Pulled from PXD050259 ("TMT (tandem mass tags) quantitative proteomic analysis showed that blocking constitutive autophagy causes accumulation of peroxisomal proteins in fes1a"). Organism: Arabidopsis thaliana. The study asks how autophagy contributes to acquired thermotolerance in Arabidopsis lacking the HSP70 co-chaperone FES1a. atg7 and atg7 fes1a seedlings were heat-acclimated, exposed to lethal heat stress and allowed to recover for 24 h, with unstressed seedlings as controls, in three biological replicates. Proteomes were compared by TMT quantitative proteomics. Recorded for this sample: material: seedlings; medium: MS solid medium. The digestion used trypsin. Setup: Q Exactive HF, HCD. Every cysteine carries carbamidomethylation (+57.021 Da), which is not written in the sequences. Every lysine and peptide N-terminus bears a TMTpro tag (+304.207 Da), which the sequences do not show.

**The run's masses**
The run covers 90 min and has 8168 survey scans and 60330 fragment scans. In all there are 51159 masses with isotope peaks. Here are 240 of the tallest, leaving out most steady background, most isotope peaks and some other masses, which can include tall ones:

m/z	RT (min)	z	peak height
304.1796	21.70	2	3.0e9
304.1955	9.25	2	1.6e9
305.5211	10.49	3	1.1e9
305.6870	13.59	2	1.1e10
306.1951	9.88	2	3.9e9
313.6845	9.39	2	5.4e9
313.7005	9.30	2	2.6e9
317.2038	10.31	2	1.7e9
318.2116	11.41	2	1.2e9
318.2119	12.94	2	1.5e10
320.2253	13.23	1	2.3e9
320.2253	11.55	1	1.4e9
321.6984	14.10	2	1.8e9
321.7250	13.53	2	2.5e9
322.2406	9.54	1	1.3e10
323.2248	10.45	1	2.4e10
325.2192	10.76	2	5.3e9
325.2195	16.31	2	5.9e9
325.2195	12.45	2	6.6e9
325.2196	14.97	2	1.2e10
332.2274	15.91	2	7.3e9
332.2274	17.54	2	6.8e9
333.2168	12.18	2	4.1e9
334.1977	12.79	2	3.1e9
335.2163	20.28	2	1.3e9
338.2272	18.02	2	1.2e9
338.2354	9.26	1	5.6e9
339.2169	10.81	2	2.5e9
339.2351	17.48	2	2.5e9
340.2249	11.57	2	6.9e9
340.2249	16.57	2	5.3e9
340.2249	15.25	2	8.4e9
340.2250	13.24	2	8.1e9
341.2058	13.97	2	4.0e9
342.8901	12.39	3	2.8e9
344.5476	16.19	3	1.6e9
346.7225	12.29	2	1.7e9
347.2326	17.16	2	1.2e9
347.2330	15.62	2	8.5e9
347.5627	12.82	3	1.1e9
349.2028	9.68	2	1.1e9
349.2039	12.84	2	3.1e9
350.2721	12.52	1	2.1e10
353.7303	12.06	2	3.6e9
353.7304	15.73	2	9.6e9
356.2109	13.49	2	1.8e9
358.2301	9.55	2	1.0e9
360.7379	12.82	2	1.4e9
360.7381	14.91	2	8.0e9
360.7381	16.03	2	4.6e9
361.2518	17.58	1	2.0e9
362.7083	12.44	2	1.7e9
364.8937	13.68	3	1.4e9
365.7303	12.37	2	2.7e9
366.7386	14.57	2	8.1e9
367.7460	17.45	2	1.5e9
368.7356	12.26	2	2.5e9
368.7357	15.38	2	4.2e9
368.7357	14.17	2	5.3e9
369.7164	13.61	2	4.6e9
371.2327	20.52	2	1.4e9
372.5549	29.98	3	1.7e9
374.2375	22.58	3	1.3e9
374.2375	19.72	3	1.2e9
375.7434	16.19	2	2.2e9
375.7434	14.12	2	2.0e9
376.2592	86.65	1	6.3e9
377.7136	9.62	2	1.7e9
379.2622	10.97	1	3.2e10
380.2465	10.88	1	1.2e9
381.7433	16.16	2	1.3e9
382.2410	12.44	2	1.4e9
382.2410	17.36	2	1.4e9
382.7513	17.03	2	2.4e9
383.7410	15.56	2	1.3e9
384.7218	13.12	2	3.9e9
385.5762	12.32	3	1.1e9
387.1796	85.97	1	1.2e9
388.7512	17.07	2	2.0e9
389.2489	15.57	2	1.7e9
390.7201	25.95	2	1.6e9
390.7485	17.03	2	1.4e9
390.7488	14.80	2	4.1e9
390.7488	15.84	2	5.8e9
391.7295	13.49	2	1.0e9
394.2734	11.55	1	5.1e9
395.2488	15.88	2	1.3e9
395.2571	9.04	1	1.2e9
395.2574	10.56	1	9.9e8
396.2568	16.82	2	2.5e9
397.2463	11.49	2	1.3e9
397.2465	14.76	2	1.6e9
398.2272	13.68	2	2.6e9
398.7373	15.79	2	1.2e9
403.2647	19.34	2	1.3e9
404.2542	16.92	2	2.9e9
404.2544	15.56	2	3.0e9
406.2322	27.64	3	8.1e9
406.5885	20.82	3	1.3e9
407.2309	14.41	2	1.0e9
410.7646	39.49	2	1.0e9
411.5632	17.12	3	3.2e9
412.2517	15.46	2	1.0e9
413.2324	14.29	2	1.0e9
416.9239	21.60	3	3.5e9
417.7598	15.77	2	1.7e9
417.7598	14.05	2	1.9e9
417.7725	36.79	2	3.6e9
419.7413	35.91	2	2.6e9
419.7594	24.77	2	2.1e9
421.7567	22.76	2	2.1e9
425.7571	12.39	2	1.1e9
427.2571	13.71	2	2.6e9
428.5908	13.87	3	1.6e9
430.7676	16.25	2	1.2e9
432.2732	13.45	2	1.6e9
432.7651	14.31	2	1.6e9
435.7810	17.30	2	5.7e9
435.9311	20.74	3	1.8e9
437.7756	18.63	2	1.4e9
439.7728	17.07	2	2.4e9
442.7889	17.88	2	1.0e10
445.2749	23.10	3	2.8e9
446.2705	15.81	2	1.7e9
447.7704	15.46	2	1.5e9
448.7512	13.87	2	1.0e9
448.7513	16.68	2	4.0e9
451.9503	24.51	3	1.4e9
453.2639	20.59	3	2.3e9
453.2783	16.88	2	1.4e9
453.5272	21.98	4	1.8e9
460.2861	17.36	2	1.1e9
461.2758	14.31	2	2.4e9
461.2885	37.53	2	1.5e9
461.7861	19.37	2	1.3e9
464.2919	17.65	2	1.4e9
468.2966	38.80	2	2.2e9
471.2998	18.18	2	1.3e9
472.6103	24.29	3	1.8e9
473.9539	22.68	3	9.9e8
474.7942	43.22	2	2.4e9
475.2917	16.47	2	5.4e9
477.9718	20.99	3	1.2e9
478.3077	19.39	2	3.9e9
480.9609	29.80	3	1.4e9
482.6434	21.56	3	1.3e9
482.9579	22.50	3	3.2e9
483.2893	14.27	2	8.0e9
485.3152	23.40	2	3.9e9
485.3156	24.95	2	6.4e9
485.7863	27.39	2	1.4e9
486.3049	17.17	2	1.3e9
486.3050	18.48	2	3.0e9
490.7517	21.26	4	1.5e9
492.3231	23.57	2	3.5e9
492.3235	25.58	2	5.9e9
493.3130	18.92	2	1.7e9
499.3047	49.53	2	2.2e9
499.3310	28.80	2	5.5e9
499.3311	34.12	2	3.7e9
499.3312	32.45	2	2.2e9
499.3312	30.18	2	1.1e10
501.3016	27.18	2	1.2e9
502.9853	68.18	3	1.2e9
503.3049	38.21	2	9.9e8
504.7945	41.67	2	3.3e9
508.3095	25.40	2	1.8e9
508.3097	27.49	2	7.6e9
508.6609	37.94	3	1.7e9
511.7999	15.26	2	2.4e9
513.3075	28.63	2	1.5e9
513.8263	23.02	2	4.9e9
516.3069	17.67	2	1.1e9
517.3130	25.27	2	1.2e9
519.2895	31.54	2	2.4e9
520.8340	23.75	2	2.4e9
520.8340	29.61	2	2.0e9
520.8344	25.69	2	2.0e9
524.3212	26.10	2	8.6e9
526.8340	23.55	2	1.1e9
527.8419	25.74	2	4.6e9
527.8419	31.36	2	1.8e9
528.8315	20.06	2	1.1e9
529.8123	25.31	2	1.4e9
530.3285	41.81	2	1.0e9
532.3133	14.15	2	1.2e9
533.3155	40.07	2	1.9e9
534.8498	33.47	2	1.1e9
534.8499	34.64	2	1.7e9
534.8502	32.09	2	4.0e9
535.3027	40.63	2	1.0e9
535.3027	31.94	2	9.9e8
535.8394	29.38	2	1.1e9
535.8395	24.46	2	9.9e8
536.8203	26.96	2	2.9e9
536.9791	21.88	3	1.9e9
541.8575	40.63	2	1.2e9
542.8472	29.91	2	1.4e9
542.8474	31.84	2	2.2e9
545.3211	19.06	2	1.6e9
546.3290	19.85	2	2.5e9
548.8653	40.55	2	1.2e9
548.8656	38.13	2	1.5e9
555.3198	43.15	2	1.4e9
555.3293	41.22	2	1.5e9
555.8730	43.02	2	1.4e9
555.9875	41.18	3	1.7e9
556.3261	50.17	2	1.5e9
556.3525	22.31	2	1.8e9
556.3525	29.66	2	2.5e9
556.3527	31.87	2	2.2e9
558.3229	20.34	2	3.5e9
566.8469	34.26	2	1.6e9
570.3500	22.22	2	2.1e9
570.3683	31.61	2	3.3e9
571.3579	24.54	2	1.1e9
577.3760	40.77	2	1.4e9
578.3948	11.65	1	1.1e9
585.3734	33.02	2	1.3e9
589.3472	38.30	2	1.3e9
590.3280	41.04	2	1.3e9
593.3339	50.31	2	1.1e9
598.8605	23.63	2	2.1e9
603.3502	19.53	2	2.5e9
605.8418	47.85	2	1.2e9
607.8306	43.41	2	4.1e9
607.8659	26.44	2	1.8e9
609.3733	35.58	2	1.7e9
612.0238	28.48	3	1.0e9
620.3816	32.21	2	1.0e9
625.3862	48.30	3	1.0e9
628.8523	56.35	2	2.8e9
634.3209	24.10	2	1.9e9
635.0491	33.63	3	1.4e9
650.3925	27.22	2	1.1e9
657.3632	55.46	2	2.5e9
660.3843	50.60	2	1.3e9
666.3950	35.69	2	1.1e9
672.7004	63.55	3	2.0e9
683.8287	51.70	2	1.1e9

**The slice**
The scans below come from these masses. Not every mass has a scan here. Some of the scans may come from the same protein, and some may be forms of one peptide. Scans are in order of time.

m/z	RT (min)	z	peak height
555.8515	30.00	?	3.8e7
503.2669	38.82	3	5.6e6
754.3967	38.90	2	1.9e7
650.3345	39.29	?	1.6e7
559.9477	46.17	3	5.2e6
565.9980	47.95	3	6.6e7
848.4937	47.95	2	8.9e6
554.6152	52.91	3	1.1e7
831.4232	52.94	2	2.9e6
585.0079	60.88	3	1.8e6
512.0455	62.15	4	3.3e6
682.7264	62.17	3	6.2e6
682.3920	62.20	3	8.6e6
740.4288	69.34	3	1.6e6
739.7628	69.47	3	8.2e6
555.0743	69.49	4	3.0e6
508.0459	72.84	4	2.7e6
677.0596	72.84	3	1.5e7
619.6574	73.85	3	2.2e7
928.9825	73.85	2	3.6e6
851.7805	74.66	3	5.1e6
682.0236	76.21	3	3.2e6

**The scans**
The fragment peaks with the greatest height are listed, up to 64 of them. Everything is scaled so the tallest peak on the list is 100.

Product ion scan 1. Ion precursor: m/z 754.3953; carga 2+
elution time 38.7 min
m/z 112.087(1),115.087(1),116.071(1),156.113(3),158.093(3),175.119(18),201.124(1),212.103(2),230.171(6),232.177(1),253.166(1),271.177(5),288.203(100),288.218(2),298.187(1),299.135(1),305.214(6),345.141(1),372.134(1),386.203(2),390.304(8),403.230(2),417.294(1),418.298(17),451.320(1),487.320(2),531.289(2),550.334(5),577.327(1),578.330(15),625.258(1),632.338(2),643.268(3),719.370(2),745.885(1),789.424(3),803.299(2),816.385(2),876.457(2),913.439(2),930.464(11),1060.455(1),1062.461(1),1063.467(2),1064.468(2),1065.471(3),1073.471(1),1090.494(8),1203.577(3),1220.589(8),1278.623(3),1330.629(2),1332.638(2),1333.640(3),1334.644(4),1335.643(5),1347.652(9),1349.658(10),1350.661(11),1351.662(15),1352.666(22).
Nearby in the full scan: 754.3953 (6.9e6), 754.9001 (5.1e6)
First choice: LCPNSTGADIR
Posterior probability: 99%
Source protein: 26S proteasome regulatory subunit 7 homolog A (RPT1A, Q9SSB5) (or a close relative)
Identified fragments: 112.087 [imm R-NH3] | 158.093 [y1-NH3] | 175.119 [y1] | 212.103 [internal-PN] | 271.177 [y2-NH3] | 288.203 [y2] | 299.135 [internal-PNS] | 305.214 [intact tag] | 345.141 [internal-TGAD] | 372.134 [internal-CPN] | 386.203 [y3-NH3] | 390.304 [a1] | 403.230 [y3] | 418.298 [b1] | 531.289 [y5] | 550.334 [a2] | 578.330 [b2] | 632.338 [y6] | 719.370 [y7] | 745.885 [precursor-NH3++] | 789.424 [b4] | 816.385 [y8-NH3] | 876.457 [b5] | 913.439 [y9-NH3] | 930.464 [y9] | 1073.471 [y10-NH3] | 1090.494 [y10] | 1220.589 [b9]

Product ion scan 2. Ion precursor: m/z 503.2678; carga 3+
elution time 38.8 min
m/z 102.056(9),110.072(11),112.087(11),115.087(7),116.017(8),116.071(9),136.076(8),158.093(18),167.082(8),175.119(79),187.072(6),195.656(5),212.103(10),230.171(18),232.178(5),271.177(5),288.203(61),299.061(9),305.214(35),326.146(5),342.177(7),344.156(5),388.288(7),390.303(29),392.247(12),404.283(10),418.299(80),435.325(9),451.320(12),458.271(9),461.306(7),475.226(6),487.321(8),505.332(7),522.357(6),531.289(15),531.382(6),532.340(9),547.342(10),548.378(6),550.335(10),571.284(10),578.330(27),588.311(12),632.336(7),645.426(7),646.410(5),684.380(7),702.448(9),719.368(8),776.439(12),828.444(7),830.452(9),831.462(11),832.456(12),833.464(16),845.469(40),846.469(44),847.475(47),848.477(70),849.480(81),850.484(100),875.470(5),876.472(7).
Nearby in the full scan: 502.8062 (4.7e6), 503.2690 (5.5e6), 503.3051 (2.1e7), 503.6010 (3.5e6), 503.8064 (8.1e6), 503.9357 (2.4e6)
Same neutral mass as scan 1, in a different charge state and at about the same time. Recurring here: scan 1's b1, b2, y1, y2, y5, y6 and y7.
First choice: LCPNSTGADIR
Posterior probability: 99%
Source protein: 26S proteasome regulatory subunit 7 homolog A (RPT1A, Q9SSB5) (or a close relative)
Identified fragments: 112.087 [imm R-NH3] | 158.093 [y1-NH3] | 175.119 [y1] | 271.177 [y2-NH3] | 288.203 [y2] | 305.214 [intact tag] | 390.303 [a1] | 418.299 [b1] | 531.289 [y5] | 550.335 [a2] | 578.330 [b2] | 632.336 [y6] | 719.368 [y7]

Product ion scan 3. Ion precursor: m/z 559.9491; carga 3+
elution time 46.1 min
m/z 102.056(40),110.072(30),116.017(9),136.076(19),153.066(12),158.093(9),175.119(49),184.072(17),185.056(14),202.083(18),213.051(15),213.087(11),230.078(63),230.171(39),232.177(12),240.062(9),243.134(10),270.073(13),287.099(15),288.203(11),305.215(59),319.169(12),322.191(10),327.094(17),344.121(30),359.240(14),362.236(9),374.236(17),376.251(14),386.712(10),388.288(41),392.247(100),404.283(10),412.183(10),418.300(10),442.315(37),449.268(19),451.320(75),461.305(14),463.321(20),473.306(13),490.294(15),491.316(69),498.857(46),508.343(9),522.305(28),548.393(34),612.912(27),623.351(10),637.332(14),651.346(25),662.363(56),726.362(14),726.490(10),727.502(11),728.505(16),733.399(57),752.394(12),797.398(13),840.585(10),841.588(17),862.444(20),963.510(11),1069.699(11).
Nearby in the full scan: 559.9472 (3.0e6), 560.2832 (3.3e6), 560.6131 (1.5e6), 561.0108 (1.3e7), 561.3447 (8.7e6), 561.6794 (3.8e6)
First choice: SVCTEAGM[+15.9949]YAIR
Posterior probability: 99%
Source protein: 26S proteasome regulatory subunit 7 homolog A (RPT1A, Q9SSB5)
Identified fragments: 102.056 [imm E] | 136.076 [imm Y] | 158.093 [y1-NH3] | 175.119 [y1] | 288.203 [y2] | 305.215 [intact tag] | 359.240 [y3] | 392.247 [b1] | 463.321 [a2] | 473.306 [b2-H2O] | 491.316 [b2] | 522.305 [y4] | 623.351 [a3] | 651.346 [b3] | 662.363 [y6-CH4SO] | 726.362 [y6] | 733.399 [y7-CH4SO] | 752.394 [b4] | 797.398 [y7] | 862.444 [y8-CH4SO]

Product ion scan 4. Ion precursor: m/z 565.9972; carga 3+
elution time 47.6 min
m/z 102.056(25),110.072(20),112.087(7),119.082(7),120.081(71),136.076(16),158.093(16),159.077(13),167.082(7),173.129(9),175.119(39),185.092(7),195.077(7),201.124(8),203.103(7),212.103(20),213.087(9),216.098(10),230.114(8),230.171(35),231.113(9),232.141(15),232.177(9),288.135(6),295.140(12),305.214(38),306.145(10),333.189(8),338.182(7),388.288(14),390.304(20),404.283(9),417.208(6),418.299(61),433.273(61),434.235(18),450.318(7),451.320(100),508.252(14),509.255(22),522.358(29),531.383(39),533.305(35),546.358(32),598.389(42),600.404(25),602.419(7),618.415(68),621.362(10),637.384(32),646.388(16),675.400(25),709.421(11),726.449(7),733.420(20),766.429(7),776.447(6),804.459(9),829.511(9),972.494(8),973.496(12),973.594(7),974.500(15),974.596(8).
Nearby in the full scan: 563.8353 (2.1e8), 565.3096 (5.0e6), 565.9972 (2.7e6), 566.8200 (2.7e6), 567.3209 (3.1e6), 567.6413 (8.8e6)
First choice: IISPNTEDAK
Posterior probability: 99%
Source protein: 26S proteasome regulatory subunit 7 homolog A (RPT1A, Q9SSB5) (or a close relative)
Identified fragments: 102.056 [imm E] | 305.214 [intact tag] | 390.304 [a1] | 418.299 [b1] | 451.320 [y1] | 522.358 [y2] | 531.383 [b2] | 600.404 [b3-H2O] | 618.415 [b3] | 637.384 [y3] | 766.429 [y4] | 829.511 [b5]

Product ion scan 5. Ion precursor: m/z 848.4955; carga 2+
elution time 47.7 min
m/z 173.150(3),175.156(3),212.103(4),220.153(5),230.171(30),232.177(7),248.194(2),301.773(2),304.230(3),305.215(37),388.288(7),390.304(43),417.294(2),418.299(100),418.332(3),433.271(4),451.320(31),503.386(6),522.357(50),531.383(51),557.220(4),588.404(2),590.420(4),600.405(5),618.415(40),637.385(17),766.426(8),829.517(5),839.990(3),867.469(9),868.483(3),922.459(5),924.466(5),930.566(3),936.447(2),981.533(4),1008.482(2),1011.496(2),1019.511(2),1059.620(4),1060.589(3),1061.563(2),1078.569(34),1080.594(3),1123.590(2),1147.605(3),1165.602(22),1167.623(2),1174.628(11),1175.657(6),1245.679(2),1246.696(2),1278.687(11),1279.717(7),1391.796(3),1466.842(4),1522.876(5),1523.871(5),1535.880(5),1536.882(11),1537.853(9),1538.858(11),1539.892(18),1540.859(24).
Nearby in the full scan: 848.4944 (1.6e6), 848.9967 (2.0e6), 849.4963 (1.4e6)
The same neutral mass as scan 4, in a different charge state and at about the same time. Recurring here: scan 4's b1, b2, b3, b5, y1, y2, y3 and y4.
First choice: IISPNTEDAK
Posterior probability: 99%
Source protein: 26S proteasome regulatory subunit 7 homolog A (RPT1A, Q9SSB5) (or a close relative)
Identified fragments: 212.103 [internal-PN] | 305.215 [intact tag] | 390.304 [a1] | 418.299 [b1] | 451.320 [y1] | 503.386 [a2] | 522.357 [y2] | 531.383 [b2] | 557.220 [internal-PNTED] | 590.420 [a3] | 600.405 [b3-H2O] | 618.415 [b3] | 637.385 [y3] | 766.426 [y4] | 829.517 [b5] | 867.469 [y5] | 930.566 [b6] | 1078.569 [y7] | 1165.602 [y8] | 1174.628 [b8] | 1278.687 [y9]

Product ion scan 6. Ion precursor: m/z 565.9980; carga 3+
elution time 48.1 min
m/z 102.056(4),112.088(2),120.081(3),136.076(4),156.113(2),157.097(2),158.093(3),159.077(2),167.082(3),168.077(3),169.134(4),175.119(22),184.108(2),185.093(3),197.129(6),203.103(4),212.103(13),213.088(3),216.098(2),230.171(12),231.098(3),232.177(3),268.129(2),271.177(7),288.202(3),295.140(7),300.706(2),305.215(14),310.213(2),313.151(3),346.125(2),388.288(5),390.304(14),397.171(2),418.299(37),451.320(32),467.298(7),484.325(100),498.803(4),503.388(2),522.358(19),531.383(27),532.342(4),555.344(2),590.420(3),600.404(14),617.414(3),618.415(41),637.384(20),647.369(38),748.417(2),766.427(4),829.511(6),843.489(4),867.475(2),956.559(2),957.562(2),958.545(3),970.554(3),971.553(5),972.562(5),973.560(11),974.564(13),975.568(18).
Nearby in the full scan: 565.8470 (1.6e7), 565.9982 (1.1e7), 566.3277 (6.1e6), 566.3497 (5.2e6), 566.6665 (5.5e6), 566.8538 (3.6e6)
Same precursor as scan 4. The peaks in common include that scan's b1, b2, b3, b5, y1, y2, y3 and y4.
First choice: IISPNTEDAK
Posterior probability: 99%
Source protein: 26S proteasome regulatory subunit 7 homolog A (RPT1A, Q9SSB5) (or a close relative)
Identified fragments: 102.056 [imm E] | 295.140 [internal-PNT-H2O] | 305.215 [intact tag] | 313.151 [internal-PNT] | 346.125 [internal-TED] | 390.304 [a1] | 418.299 [b1] | 451.320 [y1] | 503.388 [a2] | 522.358 [y2] | 531.383 [b2] | 590.420 [a3] | 600.404 [b3-H2O] | 618.415 [b3] | 637.384 [y3] | 748.417 [y4-H2O] | 766.427 [y4] | 829.511 [b5] | 867.475 [y5]

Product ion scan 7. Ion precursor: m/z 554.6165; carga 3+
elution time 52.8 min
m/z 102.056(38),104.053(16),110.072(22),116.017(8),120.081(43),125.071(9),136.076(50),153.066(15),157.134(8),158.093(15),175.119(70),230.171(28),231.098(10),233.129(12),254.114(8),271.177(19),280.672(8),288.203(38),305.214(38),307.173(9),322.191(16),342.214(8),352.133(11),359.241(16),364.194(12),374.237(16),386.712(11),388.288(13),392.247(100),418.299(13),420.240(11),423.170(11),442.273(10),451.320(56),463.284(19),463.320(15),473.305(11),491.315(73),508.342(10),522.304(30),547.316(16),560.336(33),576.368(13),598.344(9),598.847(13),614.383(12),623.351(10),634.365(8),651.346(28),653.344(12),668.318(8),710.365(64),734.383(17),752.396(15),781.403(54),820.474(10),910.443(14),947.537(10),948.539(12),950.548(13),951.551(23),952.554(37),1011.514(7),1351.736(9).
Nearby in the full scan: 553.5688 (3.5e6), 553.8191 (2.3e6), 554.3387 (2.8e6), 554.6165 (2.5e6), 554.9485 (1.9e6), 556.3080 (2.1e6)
Against scan 3, this peptide measures about 16.00 Da lighter. Shared peaks include scan 3's b1, b2, b3, b4, y1, y2, y3 and y4. Moved by the same mass: scan 3's y6 to 710.365, y7 to 781.403.
First choice: SVCTEAGMYAIR
Posterior probability: 99%
Source protein: 26S proteasome regulatory subunit 7 homolog A (RPT1A, Q9SSB5)
Identified fragments: 102.056 [imm E] | 104.053 [imm M] | 136.076 [imm Y] | 158.093 [y1-NH3] | 175.119 [y1] | 231.098 [internal-TE] | 271.177 [y2-NH3] | 288.203 [y2] | 305.214 [intact tag] | 342.214 [y3-NH3] | 352.133 [internal-GMY] | 359.241 [y3] | 392.247 [b1] | 423.170 [internal-AGMY] | 463.320 [a2] | 473.305 [b2-H2O] | 491.315 [b2] | 522.304 [y4] | 623.351 [a3] | 651.346 [b3] | 653.344 [y5] | 710.365 [y6] | 734.383 [b4-H2O] | 752.396 [b4] | 781.403 [y7] | 910.443 [y8]

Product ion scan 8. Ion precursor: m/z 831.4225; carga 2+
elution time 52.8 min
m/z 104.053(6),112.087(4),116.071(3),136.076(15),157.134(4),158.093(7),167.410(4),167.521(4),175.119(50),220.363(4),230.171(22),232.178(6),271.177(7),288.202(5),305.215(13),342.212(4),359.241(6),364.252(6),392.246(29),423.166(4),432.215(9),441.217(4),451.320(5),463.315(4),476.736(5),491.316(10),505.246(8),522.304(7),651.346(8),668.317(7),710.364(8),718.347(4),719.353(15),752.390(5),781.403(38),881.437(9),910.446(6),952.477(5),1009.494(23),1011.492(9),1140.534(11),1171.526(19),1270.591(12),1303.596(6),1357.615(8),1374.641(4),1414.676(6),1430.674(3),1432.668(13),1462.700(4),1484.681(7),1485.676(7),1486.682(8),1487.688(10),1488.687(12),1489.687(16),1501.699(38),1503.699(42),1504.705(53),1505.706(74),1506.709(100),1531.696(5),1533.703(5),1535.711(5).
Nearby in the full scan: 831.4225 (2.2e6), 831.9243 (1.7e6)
Same neutral mass as scan 7, in a different charge state and at about the same time. The peaks in common include scan 7's b4, y1, y2, y3, y4, y6, y7 and y8.
First choice: SVCTEAGMYAIR
Posterior probability: 99%
Source protein: 26S proteasome regulatory subunit 7 homolog A (RPT1A, Q9SSB5)
Identified fragments: 104.053 [imm M] | 112.087 [imm R-NH3] | 136.076 [imm Y] | 158.093 [y1-NH3] | 175.119 [y1] | 271.177 [y2-NH3] | 288.202 [y2] | 305.215 [intact tag] | 342.212 [y3-NH3] | 359.241 [y3] | 364.252 [a1] | 392.246 [b1] | 463.315 [a2] | 491.316 [b2] | 522.304 [y4] | 651.346 [b3] | 710.364 [y6] | 752.390 [b4] | 781.403 [y7] | 881.437 [b5] | 910.446 [y8] | 952.477 [b6] | 1009.494 [b7] | 1011.492 [y9] | 1140.534 [b8] | 1171.526 [y10] | 1270.591 [y11] | 1303.596 [b9] | 1374.641 [b10]

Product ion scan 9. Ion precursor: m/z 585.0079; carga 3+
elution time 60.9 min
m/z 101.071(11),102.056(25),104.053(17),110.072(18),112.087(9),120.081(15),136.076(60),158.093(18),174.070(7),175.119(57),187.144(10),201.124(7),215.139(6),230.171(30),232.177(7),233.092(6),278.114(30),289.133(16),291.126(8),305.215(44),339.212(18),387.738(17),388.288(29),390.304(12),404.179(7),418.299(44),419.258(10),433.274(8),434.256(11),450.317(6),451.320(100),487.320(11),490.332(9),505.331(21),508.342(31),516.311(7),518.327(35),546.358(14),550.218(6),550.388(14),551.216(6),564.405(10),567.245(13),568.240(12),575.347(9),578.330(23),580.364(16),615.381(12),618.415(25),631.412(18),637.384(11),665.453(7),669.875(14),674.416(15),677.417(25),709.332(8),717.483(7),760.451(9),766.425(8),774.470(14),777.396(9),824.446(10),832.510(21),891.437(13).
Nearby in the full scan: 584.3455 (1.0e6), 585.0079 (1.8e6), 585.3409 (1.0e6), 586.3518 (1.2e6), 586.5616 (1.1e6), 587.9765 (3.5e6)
First choice: ISLVDM[+15.9949]PPEK
Posterior probability: 99%
Source protein: Probable protein phosphatase 2C 76 (At5g53140, Q94AT1)
Identified fragments: 102.056 [imm E] | 104.053 [imm M] | 305.215 [intact tag] | 339.212 [y3++] | 387.738 [y4++] | 390.304 [a1] | 418.299 [b1] | 451.320 [y1] | 487.320 [b2-H2O] | 505.331 [b2] | 580.364 [y2] | 618.415 [b3] | 677.417 [y3] | 717.483 [b4] | 774.470 [y4] | 832.510 [b5]

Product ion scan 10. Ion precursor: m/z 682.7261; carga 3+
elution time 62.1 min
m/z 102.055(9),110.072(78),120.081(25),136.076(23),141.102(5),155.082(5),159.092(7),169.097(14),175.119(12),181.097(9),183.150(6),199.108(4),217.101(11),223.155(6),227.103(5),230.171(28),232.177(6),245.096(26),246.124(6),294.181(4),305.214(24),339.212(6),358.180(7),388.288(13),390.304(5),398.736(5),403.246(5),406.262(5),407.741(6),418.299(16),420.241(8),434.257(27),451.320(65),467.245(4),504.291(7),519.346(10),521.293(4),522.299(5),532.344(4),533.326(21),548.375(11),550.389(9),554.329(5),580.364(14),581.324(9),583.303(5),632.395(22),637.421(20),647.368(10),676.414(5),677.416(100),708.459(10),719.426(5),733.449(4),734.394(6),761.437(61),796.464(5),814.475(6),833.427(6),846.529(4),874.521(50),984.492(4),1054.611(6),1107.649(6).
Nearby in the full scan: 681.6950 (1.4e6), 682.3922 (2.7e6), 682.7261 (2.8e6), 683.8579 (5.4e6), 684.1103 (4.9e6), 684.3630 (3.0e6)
First choice: EVVELPM[+15.9949]LHPEK with an M+1 precursor
Posterior probability: 99%
Source protein: 26S proteasome regulatory subunit 7 homolog A (RPT1A, Q9SSB5) (or a close relative)
Identified fragments: 102.055 [imm E] | 110.072 [imm H] | 199.108 [internal-PE-CO] | 217.101 [internal-PM[+15.9949]-CO] | 227.103 [internal-PE] | 245.096 [internal-PM[+15.9949]] | 305.214 [intact tag] | 339.212 [y3++] | 358.180 [internal-LPM[+15.9949]] | 398.736 [y4-H2O++] | 406.262 [a1] | 407.741 [y4++] | 434.257 [b1] | 451.320 [y1] | 533.326 [b2] | 580.364 [y2] | 632.395 [b3] | 677.416 [y3] | 761.437 [b4] | 796.464 [y4-H2O] | 814.475 [y4] | 846.529 [a5] | 874.521 [b5] | 1054.611 [b7-CH4SO] | 1107.649 [y7-CH4SO]

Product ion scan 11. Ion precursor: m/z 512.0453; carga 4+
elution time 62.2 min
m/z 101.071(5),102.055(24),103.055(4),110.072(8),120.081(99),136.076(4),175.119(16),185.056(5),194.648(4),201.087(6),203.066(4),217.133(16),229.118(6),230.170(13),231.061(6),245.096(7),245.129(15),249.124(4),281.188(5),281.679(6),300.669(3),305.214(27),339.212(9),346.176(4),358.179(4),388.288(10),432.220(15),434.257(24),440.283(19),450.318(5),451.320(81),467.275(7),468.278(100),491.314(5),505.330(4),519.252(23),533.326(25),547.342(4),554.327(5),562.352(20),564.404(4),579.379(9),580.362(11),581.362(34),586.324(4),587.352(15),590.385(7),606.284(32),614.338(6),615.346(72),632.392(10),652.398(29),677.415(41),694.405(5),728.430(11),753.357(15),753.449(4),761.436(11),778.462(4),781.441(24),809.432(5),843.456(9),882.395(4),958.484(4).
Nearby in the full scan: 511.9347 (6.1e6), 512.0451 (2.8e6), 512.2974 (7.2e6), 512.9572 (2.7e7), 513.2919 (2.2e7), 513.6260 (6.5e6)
First choice: EVVELPM[+15.9949]LHPEK
Posterior probability: 99%
Source protein: 26S proteasome regulatory subunit 7 homolog A (RPT1A, Q9SSB5) (or a close relative)
Identified fragments: 102.055 [imm E] | 110.072 [imm H] | 281.679 [y2-H2O++] | 305.214 [intact tag] | 339.212 [y3++] | 358.179 [internal-LPM[+15.9949]] | 434.257 [b1] | 451.320 [y1] | 505.330 [a2] | 533.326 [b2] | 554.327 [y7-CH4SO++] | 562.352 [y2-H2O] | 580.362 [y2] | 586.324 [y7++] | 632.392 [b3] | 677.415 [y3] | 761.436 [b4]
Probably co-isolated: YLAEFSSGAER, 3+, precursor 511.93. Ions: 175.119 [y1] | 432.220 [y4] | 519.252 [y5] | 581.362 [b2] | 606.284 [y6] | 652.398 [b3] | 753.357 [y7] | 781.441 [b4] | 882.395 [y8]

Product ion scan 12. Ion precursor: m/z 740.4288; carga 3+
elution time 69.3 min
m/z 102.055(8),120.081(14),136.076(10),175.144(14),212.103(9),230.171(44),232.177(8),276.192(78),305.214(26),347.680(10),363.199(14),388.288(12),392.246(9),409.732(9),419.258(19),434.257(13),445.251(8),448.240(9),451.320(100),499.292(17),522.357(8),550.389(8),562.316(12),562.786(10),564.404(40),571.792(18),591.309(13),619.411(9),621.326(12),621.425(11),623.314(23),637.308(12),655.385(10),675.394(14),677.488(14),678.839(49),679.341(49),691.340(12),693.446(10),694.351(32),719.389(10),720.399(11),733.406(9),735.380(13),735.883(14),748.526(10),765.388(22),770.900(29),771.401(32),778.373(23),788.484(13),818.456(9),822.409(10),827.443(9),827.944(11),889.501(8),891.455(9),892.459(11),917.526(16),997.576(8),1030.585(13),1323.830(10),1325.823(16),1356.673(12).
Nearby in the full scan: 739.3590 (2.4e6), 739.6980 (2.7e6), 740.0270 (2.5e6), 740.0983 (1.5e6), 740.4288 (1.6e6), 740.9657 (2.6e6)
First choice: NPRPLDEDDIALLK with an M+2 precursor
Posterior probability: 99%
Source protein: 26S proteasome regulatory subunit 7 homolog A (RPT1A, Q9SSB5)
Identified fragments: 102.055 [imm E] | 305.214 [intact tag] | 419.258 [b1] | 451.320 [y1] | 499.292 [b6++] | 564.404 [y2] | 621.326 [b8++] | 655.385 [b3-NH3] | 677.488 [y3] | 678.839 [b9++] | 679.341 [b9++ isotope] | 735.380 [b10++] | 735.883 [b10++ isotope] | 748.526 [y4] | 770.900 [b11++] | 771.401 [b11++ isotope] | 827.443 [b12++] | 827.944 [b12++ isotope] | 997.576 [b6] | 1356.673 [b9]

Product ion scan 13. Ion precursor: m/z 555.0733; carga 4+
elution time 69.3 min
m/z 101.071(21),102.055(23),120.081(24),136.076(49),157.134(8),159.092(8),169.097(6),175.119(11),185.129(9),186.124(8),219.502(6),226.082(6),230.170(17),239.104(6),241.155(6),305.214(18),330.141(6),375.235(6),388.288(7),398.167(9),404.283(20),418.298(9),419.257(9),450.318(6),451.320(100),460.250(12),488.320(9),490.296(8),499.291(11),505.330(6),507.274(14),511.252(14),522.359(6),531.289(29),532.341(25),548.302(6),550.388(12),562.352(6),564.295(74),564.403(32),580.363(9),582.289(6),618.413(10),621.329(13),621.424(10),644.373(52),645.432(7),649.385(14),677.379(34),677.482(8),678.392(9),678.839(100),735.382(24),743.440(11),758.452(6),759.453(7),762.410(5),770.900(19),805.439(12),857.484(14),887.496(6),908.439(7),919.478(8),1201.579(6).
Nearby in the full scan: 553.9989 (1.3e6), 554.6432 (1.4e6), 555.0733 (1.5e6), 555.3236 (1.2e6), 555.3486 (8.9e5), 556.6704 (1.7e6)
First choice: NPRPLDEDDIALLK
Posterior probability: 99%
Source protein: 26S proteasome regulatory subunit 7 homolog A (RPT1A, Q9SSB5)
Identified fragments: 102.055 [imm E] | 305.214 [intact tag] | 419.257 [b1] | 451.320 [y1] | 488.320 [a2] | 499.291 [b6++] | 564.403 [y2] | 621.329 [b8++] | 677.482 [y3] | 678.839 [b9++] | 735.382 [b10++] | 770.900 [b11++]

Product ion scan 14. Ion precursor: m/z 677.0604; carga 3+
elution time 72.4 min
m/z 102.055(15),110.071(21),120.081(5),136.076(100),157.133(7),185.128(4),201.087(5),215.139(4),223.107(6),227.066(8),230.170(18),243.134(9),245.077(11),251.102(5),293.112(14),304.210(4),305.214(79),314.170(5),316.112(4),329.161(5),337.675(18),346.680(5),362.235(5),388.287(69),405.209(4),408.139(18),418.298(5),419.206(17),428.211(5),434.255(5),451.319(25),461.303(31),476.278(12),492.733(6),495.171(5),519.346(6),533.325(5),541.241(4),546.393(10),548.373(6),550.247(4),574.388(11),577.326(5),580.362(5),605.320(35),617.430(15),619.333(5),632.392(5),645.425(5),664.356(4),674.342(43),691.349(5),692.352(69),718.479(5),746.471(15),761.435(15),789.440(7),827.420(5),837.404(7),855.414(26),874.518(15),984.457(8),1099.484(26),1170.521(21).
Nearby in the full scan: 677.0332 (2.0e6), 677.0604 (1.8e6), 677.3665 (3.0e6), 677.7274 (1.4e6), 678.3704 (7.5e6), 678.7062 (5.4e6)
Compared with scan 11, this peptide measures about 15.99 Da lighter. Recurring here: scan 11's b1, b2, b3, b4, y1 and y2.
First choice: EVVELPMLHPEK
Posterior probability: 90%
Source protein: 26S proteasome regulatory subunit 7 homolog A (RPT1A, Q9SSB5) (or a close relative)
Identified fragments: 102.055 [imm E] | 110.071 [imm H] | 305.214 [intact tag] | 434.255 [b1] | 451.319 [y1] | 533.325 [b2] | 580.362 [y2] | 632.392 [b3] | 761.435 [b4] | 874.518 [b5]

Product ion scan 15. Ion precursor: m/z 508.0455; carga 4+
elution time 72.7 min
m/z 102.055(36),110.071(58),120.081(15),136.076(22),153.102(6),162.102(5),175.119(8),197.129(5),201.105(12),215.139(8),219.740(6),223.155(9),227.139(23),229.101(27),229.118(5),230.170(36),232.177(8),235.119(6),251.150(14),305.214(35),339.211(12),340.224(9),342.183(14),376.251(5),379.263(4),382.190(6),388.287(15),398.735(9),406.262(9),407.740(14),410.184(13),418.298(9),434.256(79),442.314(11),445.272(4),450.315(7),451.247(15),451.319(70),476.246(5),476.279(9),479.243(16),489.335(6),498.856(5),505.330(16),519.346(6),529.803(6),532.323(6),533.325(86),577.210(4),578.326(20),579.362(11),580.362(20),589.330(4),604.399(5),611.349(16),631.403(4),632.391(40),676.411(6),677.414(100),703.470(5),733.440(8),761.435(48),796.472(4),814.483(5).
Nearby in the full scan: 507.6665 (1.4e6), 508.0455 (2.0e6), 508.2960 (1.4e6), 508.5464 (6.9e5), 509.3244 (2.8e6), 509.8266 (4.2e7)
Same neutral mass as scan 14, in a different charge state and at about the same time. Recurring here: that scan's b1, b2, b3, b4, y1 and y2.
First choice: EVVELPMLHPEK
Posterior probability: 99%
Source protein: 26S proteasome regulatory subunit 7 homolog A (RPT1A, Q9SSB5) (or a close relative)
Identified fragments: 102.055 [imm E] | 110.071 [imm H] | 201.105 [internal-PM-CO] | 223.155 [internal-LH-CO] | 229.101 [internal-PM] | 229.118 [internal-VE] | 235.119 [internal-HP] | 251.150 [internal-LH] | 305.214 [intact tag] | 339.211 [y3++] | 342.183 [internal-LPM] | 382.190 [internal-MLH] | 398.735 [y4-H2O++] | 406.262 [a1] | 407.740 [y4++] | 434.256 [b1] | 451.319 [y1] | 479.243 [internal-PMLH] | 505.330 [a2] | 529.803 [y6++] | 533.325 [b2] | 578.326 [y7++] | 580.362 [y2] | 604.399 [a3] | 632.391 [b3] | 677.414 [y3] | 733.440 [a4] | 761.435 [b4]

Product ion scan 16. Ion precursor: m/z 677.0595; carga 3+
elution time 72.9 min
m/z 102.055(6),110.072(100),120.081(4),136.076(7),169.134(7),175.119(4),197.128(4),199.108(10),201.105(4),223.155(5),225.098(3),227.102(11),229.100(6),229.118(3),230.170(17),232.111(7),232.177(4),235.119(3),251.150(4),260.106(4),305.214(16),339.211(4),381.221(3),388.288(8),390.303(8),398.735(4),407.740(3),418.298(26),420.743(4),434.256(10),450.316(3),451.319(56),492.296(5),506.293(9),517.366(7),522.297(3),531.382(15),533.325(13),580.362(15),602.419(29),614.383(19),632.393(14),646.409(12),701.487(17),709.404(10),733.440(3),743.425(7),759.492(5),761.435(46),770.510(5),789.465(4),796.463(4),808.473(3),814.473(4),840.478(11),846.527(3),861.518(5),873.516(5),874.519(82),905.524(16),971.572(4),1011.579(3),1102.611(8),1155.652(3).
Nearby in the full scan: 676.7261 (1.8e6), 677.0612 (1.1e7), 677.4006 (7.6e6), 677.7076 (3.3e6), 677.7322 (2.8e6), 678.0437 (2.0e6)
The same precursor as scan 14. Recurring here: that scan's b1, b2, b3, b4, b5, y1 and y2.
First choice: EVVELPMLHPEK
Posterior probability: 99%
Source protein: 26S proteasome regulatory subunit 7 homolog A (RPT1A, Q9SSB5) (or a close relative)
Identified fragments: 102.055 [imm E] | 110.072 [imm H] | 199.108 [internal-PE-CO] | 201.105 [internal-PM-CO] | 223.155 [internal-LH-CO] | 227.102 [internal-PE] | 229.100 [internal-PM] | 229.118 [internal-VE] | 235.119 [internal-HP] | 251.150 [internal-LH] | 305.214 [intact tag] | 339.211 [y3++] | 398.735 [y4-H2O++] | 407.740 [y4++] | 434.256 [b1] | 451.319 [y1] | 533.325 [b2] | 580.362 [y2] | 614.383 [b3-H2O] | 632.393 [b3] | 733.440 [a4] | 743.425 [b4-H2O] | 761.435 [b4] | 796.463 [y4-H2O] | 814.473 [y4] | 846.527 [a5] | 874.519 [b5] | 971.572 [b6] | 1102.611 [b7] | 1155.652 [y7]

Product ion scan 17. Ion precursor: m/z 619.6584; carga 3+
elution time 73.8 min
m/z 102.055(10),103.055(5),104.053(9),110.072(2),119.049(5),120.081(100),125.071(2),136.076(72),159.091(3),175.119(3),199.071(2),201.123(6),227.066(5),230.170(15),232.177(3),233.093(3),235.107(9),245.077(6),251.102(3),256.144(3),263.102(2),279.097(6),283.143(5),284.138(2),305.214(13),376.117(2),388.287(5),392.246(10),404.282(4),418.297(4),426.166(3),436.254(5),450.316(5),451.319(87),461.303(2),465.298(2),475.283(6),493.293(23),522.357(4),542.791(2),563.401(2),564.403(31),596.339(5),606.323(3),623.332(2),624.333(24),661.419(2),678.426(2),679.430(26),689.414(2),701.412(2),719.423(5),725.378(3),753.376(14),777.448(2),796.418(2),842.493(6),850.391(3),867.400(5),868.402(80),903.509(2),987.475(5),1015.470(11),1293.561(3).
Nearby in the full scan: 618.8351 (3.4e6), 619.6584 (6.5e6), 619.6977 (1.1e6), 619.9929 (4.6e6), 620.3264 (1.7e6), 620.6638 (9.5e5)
First choice: STMEDFYDIK
Posterior probability: 99%
Source protein: Probable protein phosphatase 2C 76 (At5g53140, Q94AT1)
Identified fragments: 102.055 [imm E] | 104.053 [imm M] | 120.081 [imm F] | 136.076 [imm Y] | 227.066 [internal-ED-H2O] | 233.093 [internal-TM] | 235.107 [internal-DF-CO] | 245.077 [internal-ED] | 251.102 [internal-YD-CO] | 263.102 [internal-DF] | 279.097 [internal-YD] | 305.214 [intact tag] | 376.117 [internal-MED] | 392.246 [b1] | 426.166 [internal-DFY] | 451.319 [y1] | 465.298 [a2] | 475.283 [b2-H2O] | 493.293 [b2] | 564.403 [y2] | 596.339 [a3] | 606.323 [b3-H2O] | 624.333 [b3] | 661.419 [y3-H2O] | 679.430 [y3] | 725.378 [a4] | 753.376 [b4] | 842.493 [y4] | 850.391 [b5-H2O] | 868.402 [b5] | 987.475 [a6] | 1015.470 [b6] | 1293.561 [b8]

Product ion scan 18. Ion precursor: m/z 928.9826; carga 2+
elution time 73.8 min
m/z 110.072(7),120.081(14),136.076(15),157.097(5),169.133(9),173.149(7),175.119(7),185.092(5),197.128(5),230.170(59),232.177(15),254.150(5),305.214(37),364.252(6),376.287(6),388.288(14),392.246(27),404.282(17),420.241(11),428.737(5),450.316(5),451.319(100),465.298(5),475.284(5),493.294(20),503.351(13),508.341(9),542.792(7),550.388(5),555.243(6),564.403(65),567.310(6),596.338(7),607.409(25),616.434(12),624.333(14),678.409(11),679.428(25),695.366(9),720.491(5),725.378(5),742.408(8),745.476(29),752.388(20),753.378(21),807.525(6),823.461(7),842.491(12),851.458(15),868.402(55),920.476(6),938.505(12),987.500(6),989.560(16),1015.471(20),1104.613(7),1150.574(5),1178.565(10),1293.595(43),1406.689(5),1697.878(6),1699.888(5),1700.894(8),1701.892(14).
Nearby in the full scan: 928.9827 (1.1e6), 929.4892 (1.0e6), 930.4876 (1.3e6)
The same neutral mass as scan 17, in a different charge state and at about the same time. Shared peaks include scan 17's b3, b4, b5, b6, y1, y2, y3 and y4.
First choice: STMEDFYDIK
Posterior probability: 99%
Source protein: Probable protein phosphatase 2C 76 (At5g53140, Q94AT1)
Identified fragments: 120.081 [imm F] | 136.076 [imm Y] | 305.214 [intact tag] | 364.252 [a1] | 392.246 [b1] | 451.319 [y1] | 465.298 [a2] | 475.284 [b2-H2O] | 493.294 [b2] | 564.403 [y2] | 596.338 [a3] | 624.333 [b3] | 679.428 [y3] | 725.378 [a4] | 753.378 [b4] | 842.491 [y4] | 868.402 [b5] | 920.476 [precursor-NH3++] | 989.560 [y5] | 1015.471 [b6]
Probably co-isolated: DFQGVSPSSFDGNGNYSIGVK, 3+, precursor 928.48. Ions: 550.388 [y2] | 567.310 [b2] | 607.409 [y3] | 695.366 [b3] | 720.491 [y4] | 752.388 [b4] | 807.525 [y5] | 851.458 [b5]

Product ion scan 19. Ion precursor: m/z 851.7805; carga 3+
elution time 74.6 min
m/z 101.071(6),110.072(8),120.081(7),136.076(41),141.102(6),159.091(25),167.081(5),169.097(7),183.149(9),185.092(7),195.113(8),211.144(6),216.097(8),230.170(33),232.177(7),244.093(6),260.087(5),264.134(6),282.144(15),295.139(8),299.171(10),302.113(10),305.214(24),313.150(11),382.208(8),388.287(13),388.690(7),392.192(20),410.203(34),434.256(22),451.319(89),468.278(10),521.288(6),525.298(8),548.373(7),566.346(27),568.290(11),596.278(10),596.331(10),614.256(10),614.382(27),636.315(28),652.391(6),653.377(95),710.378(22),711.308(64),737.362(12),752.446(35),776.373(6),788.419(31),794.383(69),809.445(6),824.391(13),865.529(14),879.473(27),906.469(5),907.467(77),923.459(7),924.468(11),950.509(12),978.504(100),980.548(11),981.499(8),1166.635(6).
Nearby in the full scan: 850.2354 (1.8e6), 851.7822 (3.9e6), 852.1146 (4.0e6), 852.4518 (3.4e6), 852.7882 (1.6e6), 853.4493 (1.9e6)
First choice: ESDTGLAPPSQWDLVSDK
Posterior probability: 99%
Source protein: 26S proteasome regulatory subunit 7 homolog A (RPT1A, Q9SSB5)
Identified fragments: 101.071 [imm Q] | 141.102 [internal-AP-CO] | 159.091 [imm W] | 167.081 [internal-PS-H2O] | 169.097 [internal-AP] | 185.092 [internal-PS] | 195.113 [internal-PP] | 216.097 [internal-SQ] | 264.134 [internal-PPS-H2O] | 282.144 [internal-PPS] | 295.139 [internal-PSQ-H2O] | 302.113 [internal-WD] | 305.214 [intact tag] | 313.150 [internal-PSQ] | 410.203 [internal-PPSQ] | 434.256 [b1] | 451.319 [y1] | 521.288 [b2] | 566.346 [y2] | 596.278 [internal-PPSQW] | 614.256 [internal-PSQWD] | 636.315 [b3] | 653.377 [y3] | 711.308 [internal-PPSQWD] | 737.362 [b4] | 752.446 [y4] | 776.373 [b5-H2O] | 788.419 [y11++] | 794.383 [b5] | 865.529 [y5] | 879.473 [a6] | 907.467 [b6] | 950.509 [y15-H2O++] | 978.504 [b7] | 980.548 [y6] | 1166.635 [y7]
Probably co-isolated: YGANVDGYSPIYNENEWSASGDVYK, 4+, precursor 852.41. Ions: 525.298 [b2] | 596.331 [b3] | 614.382 [y2] | 710.378 [b4] | 809.445 [b5] | 924.468 [b6] | 981.499 [b7]

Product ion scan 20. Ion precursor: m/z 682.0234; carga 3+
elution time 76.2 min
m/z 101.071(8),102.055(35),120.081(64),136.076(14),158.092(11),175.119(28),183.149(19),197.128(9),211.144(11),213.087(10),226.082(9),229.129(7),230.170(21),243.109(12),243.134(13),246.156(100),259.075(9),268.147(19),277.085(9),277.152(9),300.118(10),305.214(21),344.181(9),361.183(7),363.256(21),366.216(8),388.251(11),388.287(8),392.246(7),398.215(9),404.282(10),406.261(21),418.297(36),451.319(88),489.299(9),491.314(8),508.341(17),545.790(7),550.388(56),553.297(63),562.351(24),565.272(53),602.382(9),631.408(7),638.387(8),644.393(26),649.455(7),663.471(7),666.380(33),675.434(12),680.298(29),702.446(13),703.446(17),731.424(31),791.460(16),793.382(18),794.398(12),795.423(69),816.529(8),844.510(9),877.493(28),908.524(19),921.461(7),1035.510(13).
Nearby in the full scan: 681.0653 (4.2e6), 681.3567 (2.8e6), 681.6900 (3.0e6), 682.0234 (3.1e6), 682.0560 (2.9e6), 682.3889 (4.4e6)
First choice: TM[+15.9949]LEIVNQLDGFDAR with an M+2 precursor
Posterior probability: 85%
Also possible: TM[+15.9949]LEIVN[+0.9840]QLDGFDAR with an M+1 precursor [10%]
Deamidation and a 13C precursor both add about 1 Da.
Source protein: 26S proteasome regulatory subunit 7 homolog A (RPT1A, Q9SSB5)
Identified fragments, taking the likeliest candidate: 101.071 [imm Q] | 102.055 [imm E] | 120.081 [imm F] | 158.092 [y1-NH3] | 175.119 [y1] | 229.129 [y2-NH3] | 243.109 [internal-NQ] | 243.134 [internal-LE] | 246.156 [y2] | 305.214 [intact tag] | 361.183 [y3] | 406.261 [b1] | 489.299 [b2-CH4SO] | 553.297 [b2] | 565.272 [y5] | 602.382 [b3-CH4SO] | 638.387 [a3] | 666.380 [b3] | 680.298 [y6] | 731.424 [b4-CH4SO] | 793.382 [y7] | 795.423 [b4] | 844.510 [b5-CH4SO]

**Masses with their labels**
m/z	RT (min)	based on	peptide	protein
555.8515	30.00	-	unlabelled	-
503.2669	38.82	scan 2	LCPNSTGADIR	RPT1A (or a close relative)
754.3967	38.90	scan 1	LCPNSTGADIR	RPT1A (or a close relative)
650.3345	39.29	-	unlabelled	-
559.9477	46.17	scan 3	SVCTEAGM[+15.9949]YAIR	RPT1A
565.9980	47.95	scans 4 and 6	IISPNTEDAK	RPT1A (or a close relative)
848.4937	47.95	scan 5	IISPNTEDAK	RPT1A (or a close relative)
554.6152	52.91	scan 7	SVCTEAGMYAIR	RPT1A
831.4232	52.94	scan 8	SVCTEAGMYAIR	RPT1A
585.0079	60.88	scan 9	ISLVDM[+15.9949]PPEK	At5g53140
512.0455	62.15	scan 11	EVVELPM[+15.9949]LHPEK	RPT1A (or a close relative)
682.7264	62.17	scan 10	EVVELPM[+15.9949]LHPEK with an M+1 precursor	RPT1A (or a close relative)
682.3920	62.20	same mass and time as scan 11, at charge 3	EVVELPM[+15.9949]LHPEK	RPT1A (or a close relative)
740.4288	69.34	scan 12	NPRPLDEDDIALLK with an M+2 precursor	RPT1A
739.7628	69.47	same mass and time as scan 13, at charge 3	NPRPLDEDDIALLK	RPT1A
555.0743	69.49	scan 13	NPRPLDEDDIALLK	RPT1A
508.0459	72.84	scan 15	EVVELPMLHPEK	RPT1A (or a close relative)
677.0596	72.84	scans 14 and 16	EVVELPMLHPEK	RPT1A (or a close relative)
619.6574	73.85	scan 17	STMEDFYDIK	At5g53140
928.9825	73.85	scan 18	STMEDFYDIK	At5g53140
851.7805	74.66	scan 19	ESDTGLAPPSQWDLVSDK	RPT1A
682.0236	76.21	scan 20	TM[+15.9949]LEIVNQLDGFDAR with an M+2 precursor	RPT1A

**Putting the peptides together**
- Scans 1, 2, 3, 4, 5, 6, 7, 8, 10, 11, 12, 13, 14, 15, 16, 19 and 20: 7 peptides of 26S proteasome regulatory subunit 7 homolog A (RPT1A, Q9SSB5). These scans cover residues 14-27, 60-77, 94-103, 182-193, 291-305 and 369-391 of its 426 residues. 3 of the peptides could also come from a close relative.
- Scans 9, 17 and 18: 2 peptides of Probable protein phosphatase 2C 76 (At5g53140, Q94AT1). These scans cover residues 73-82 and 112-121 of its 420 residues.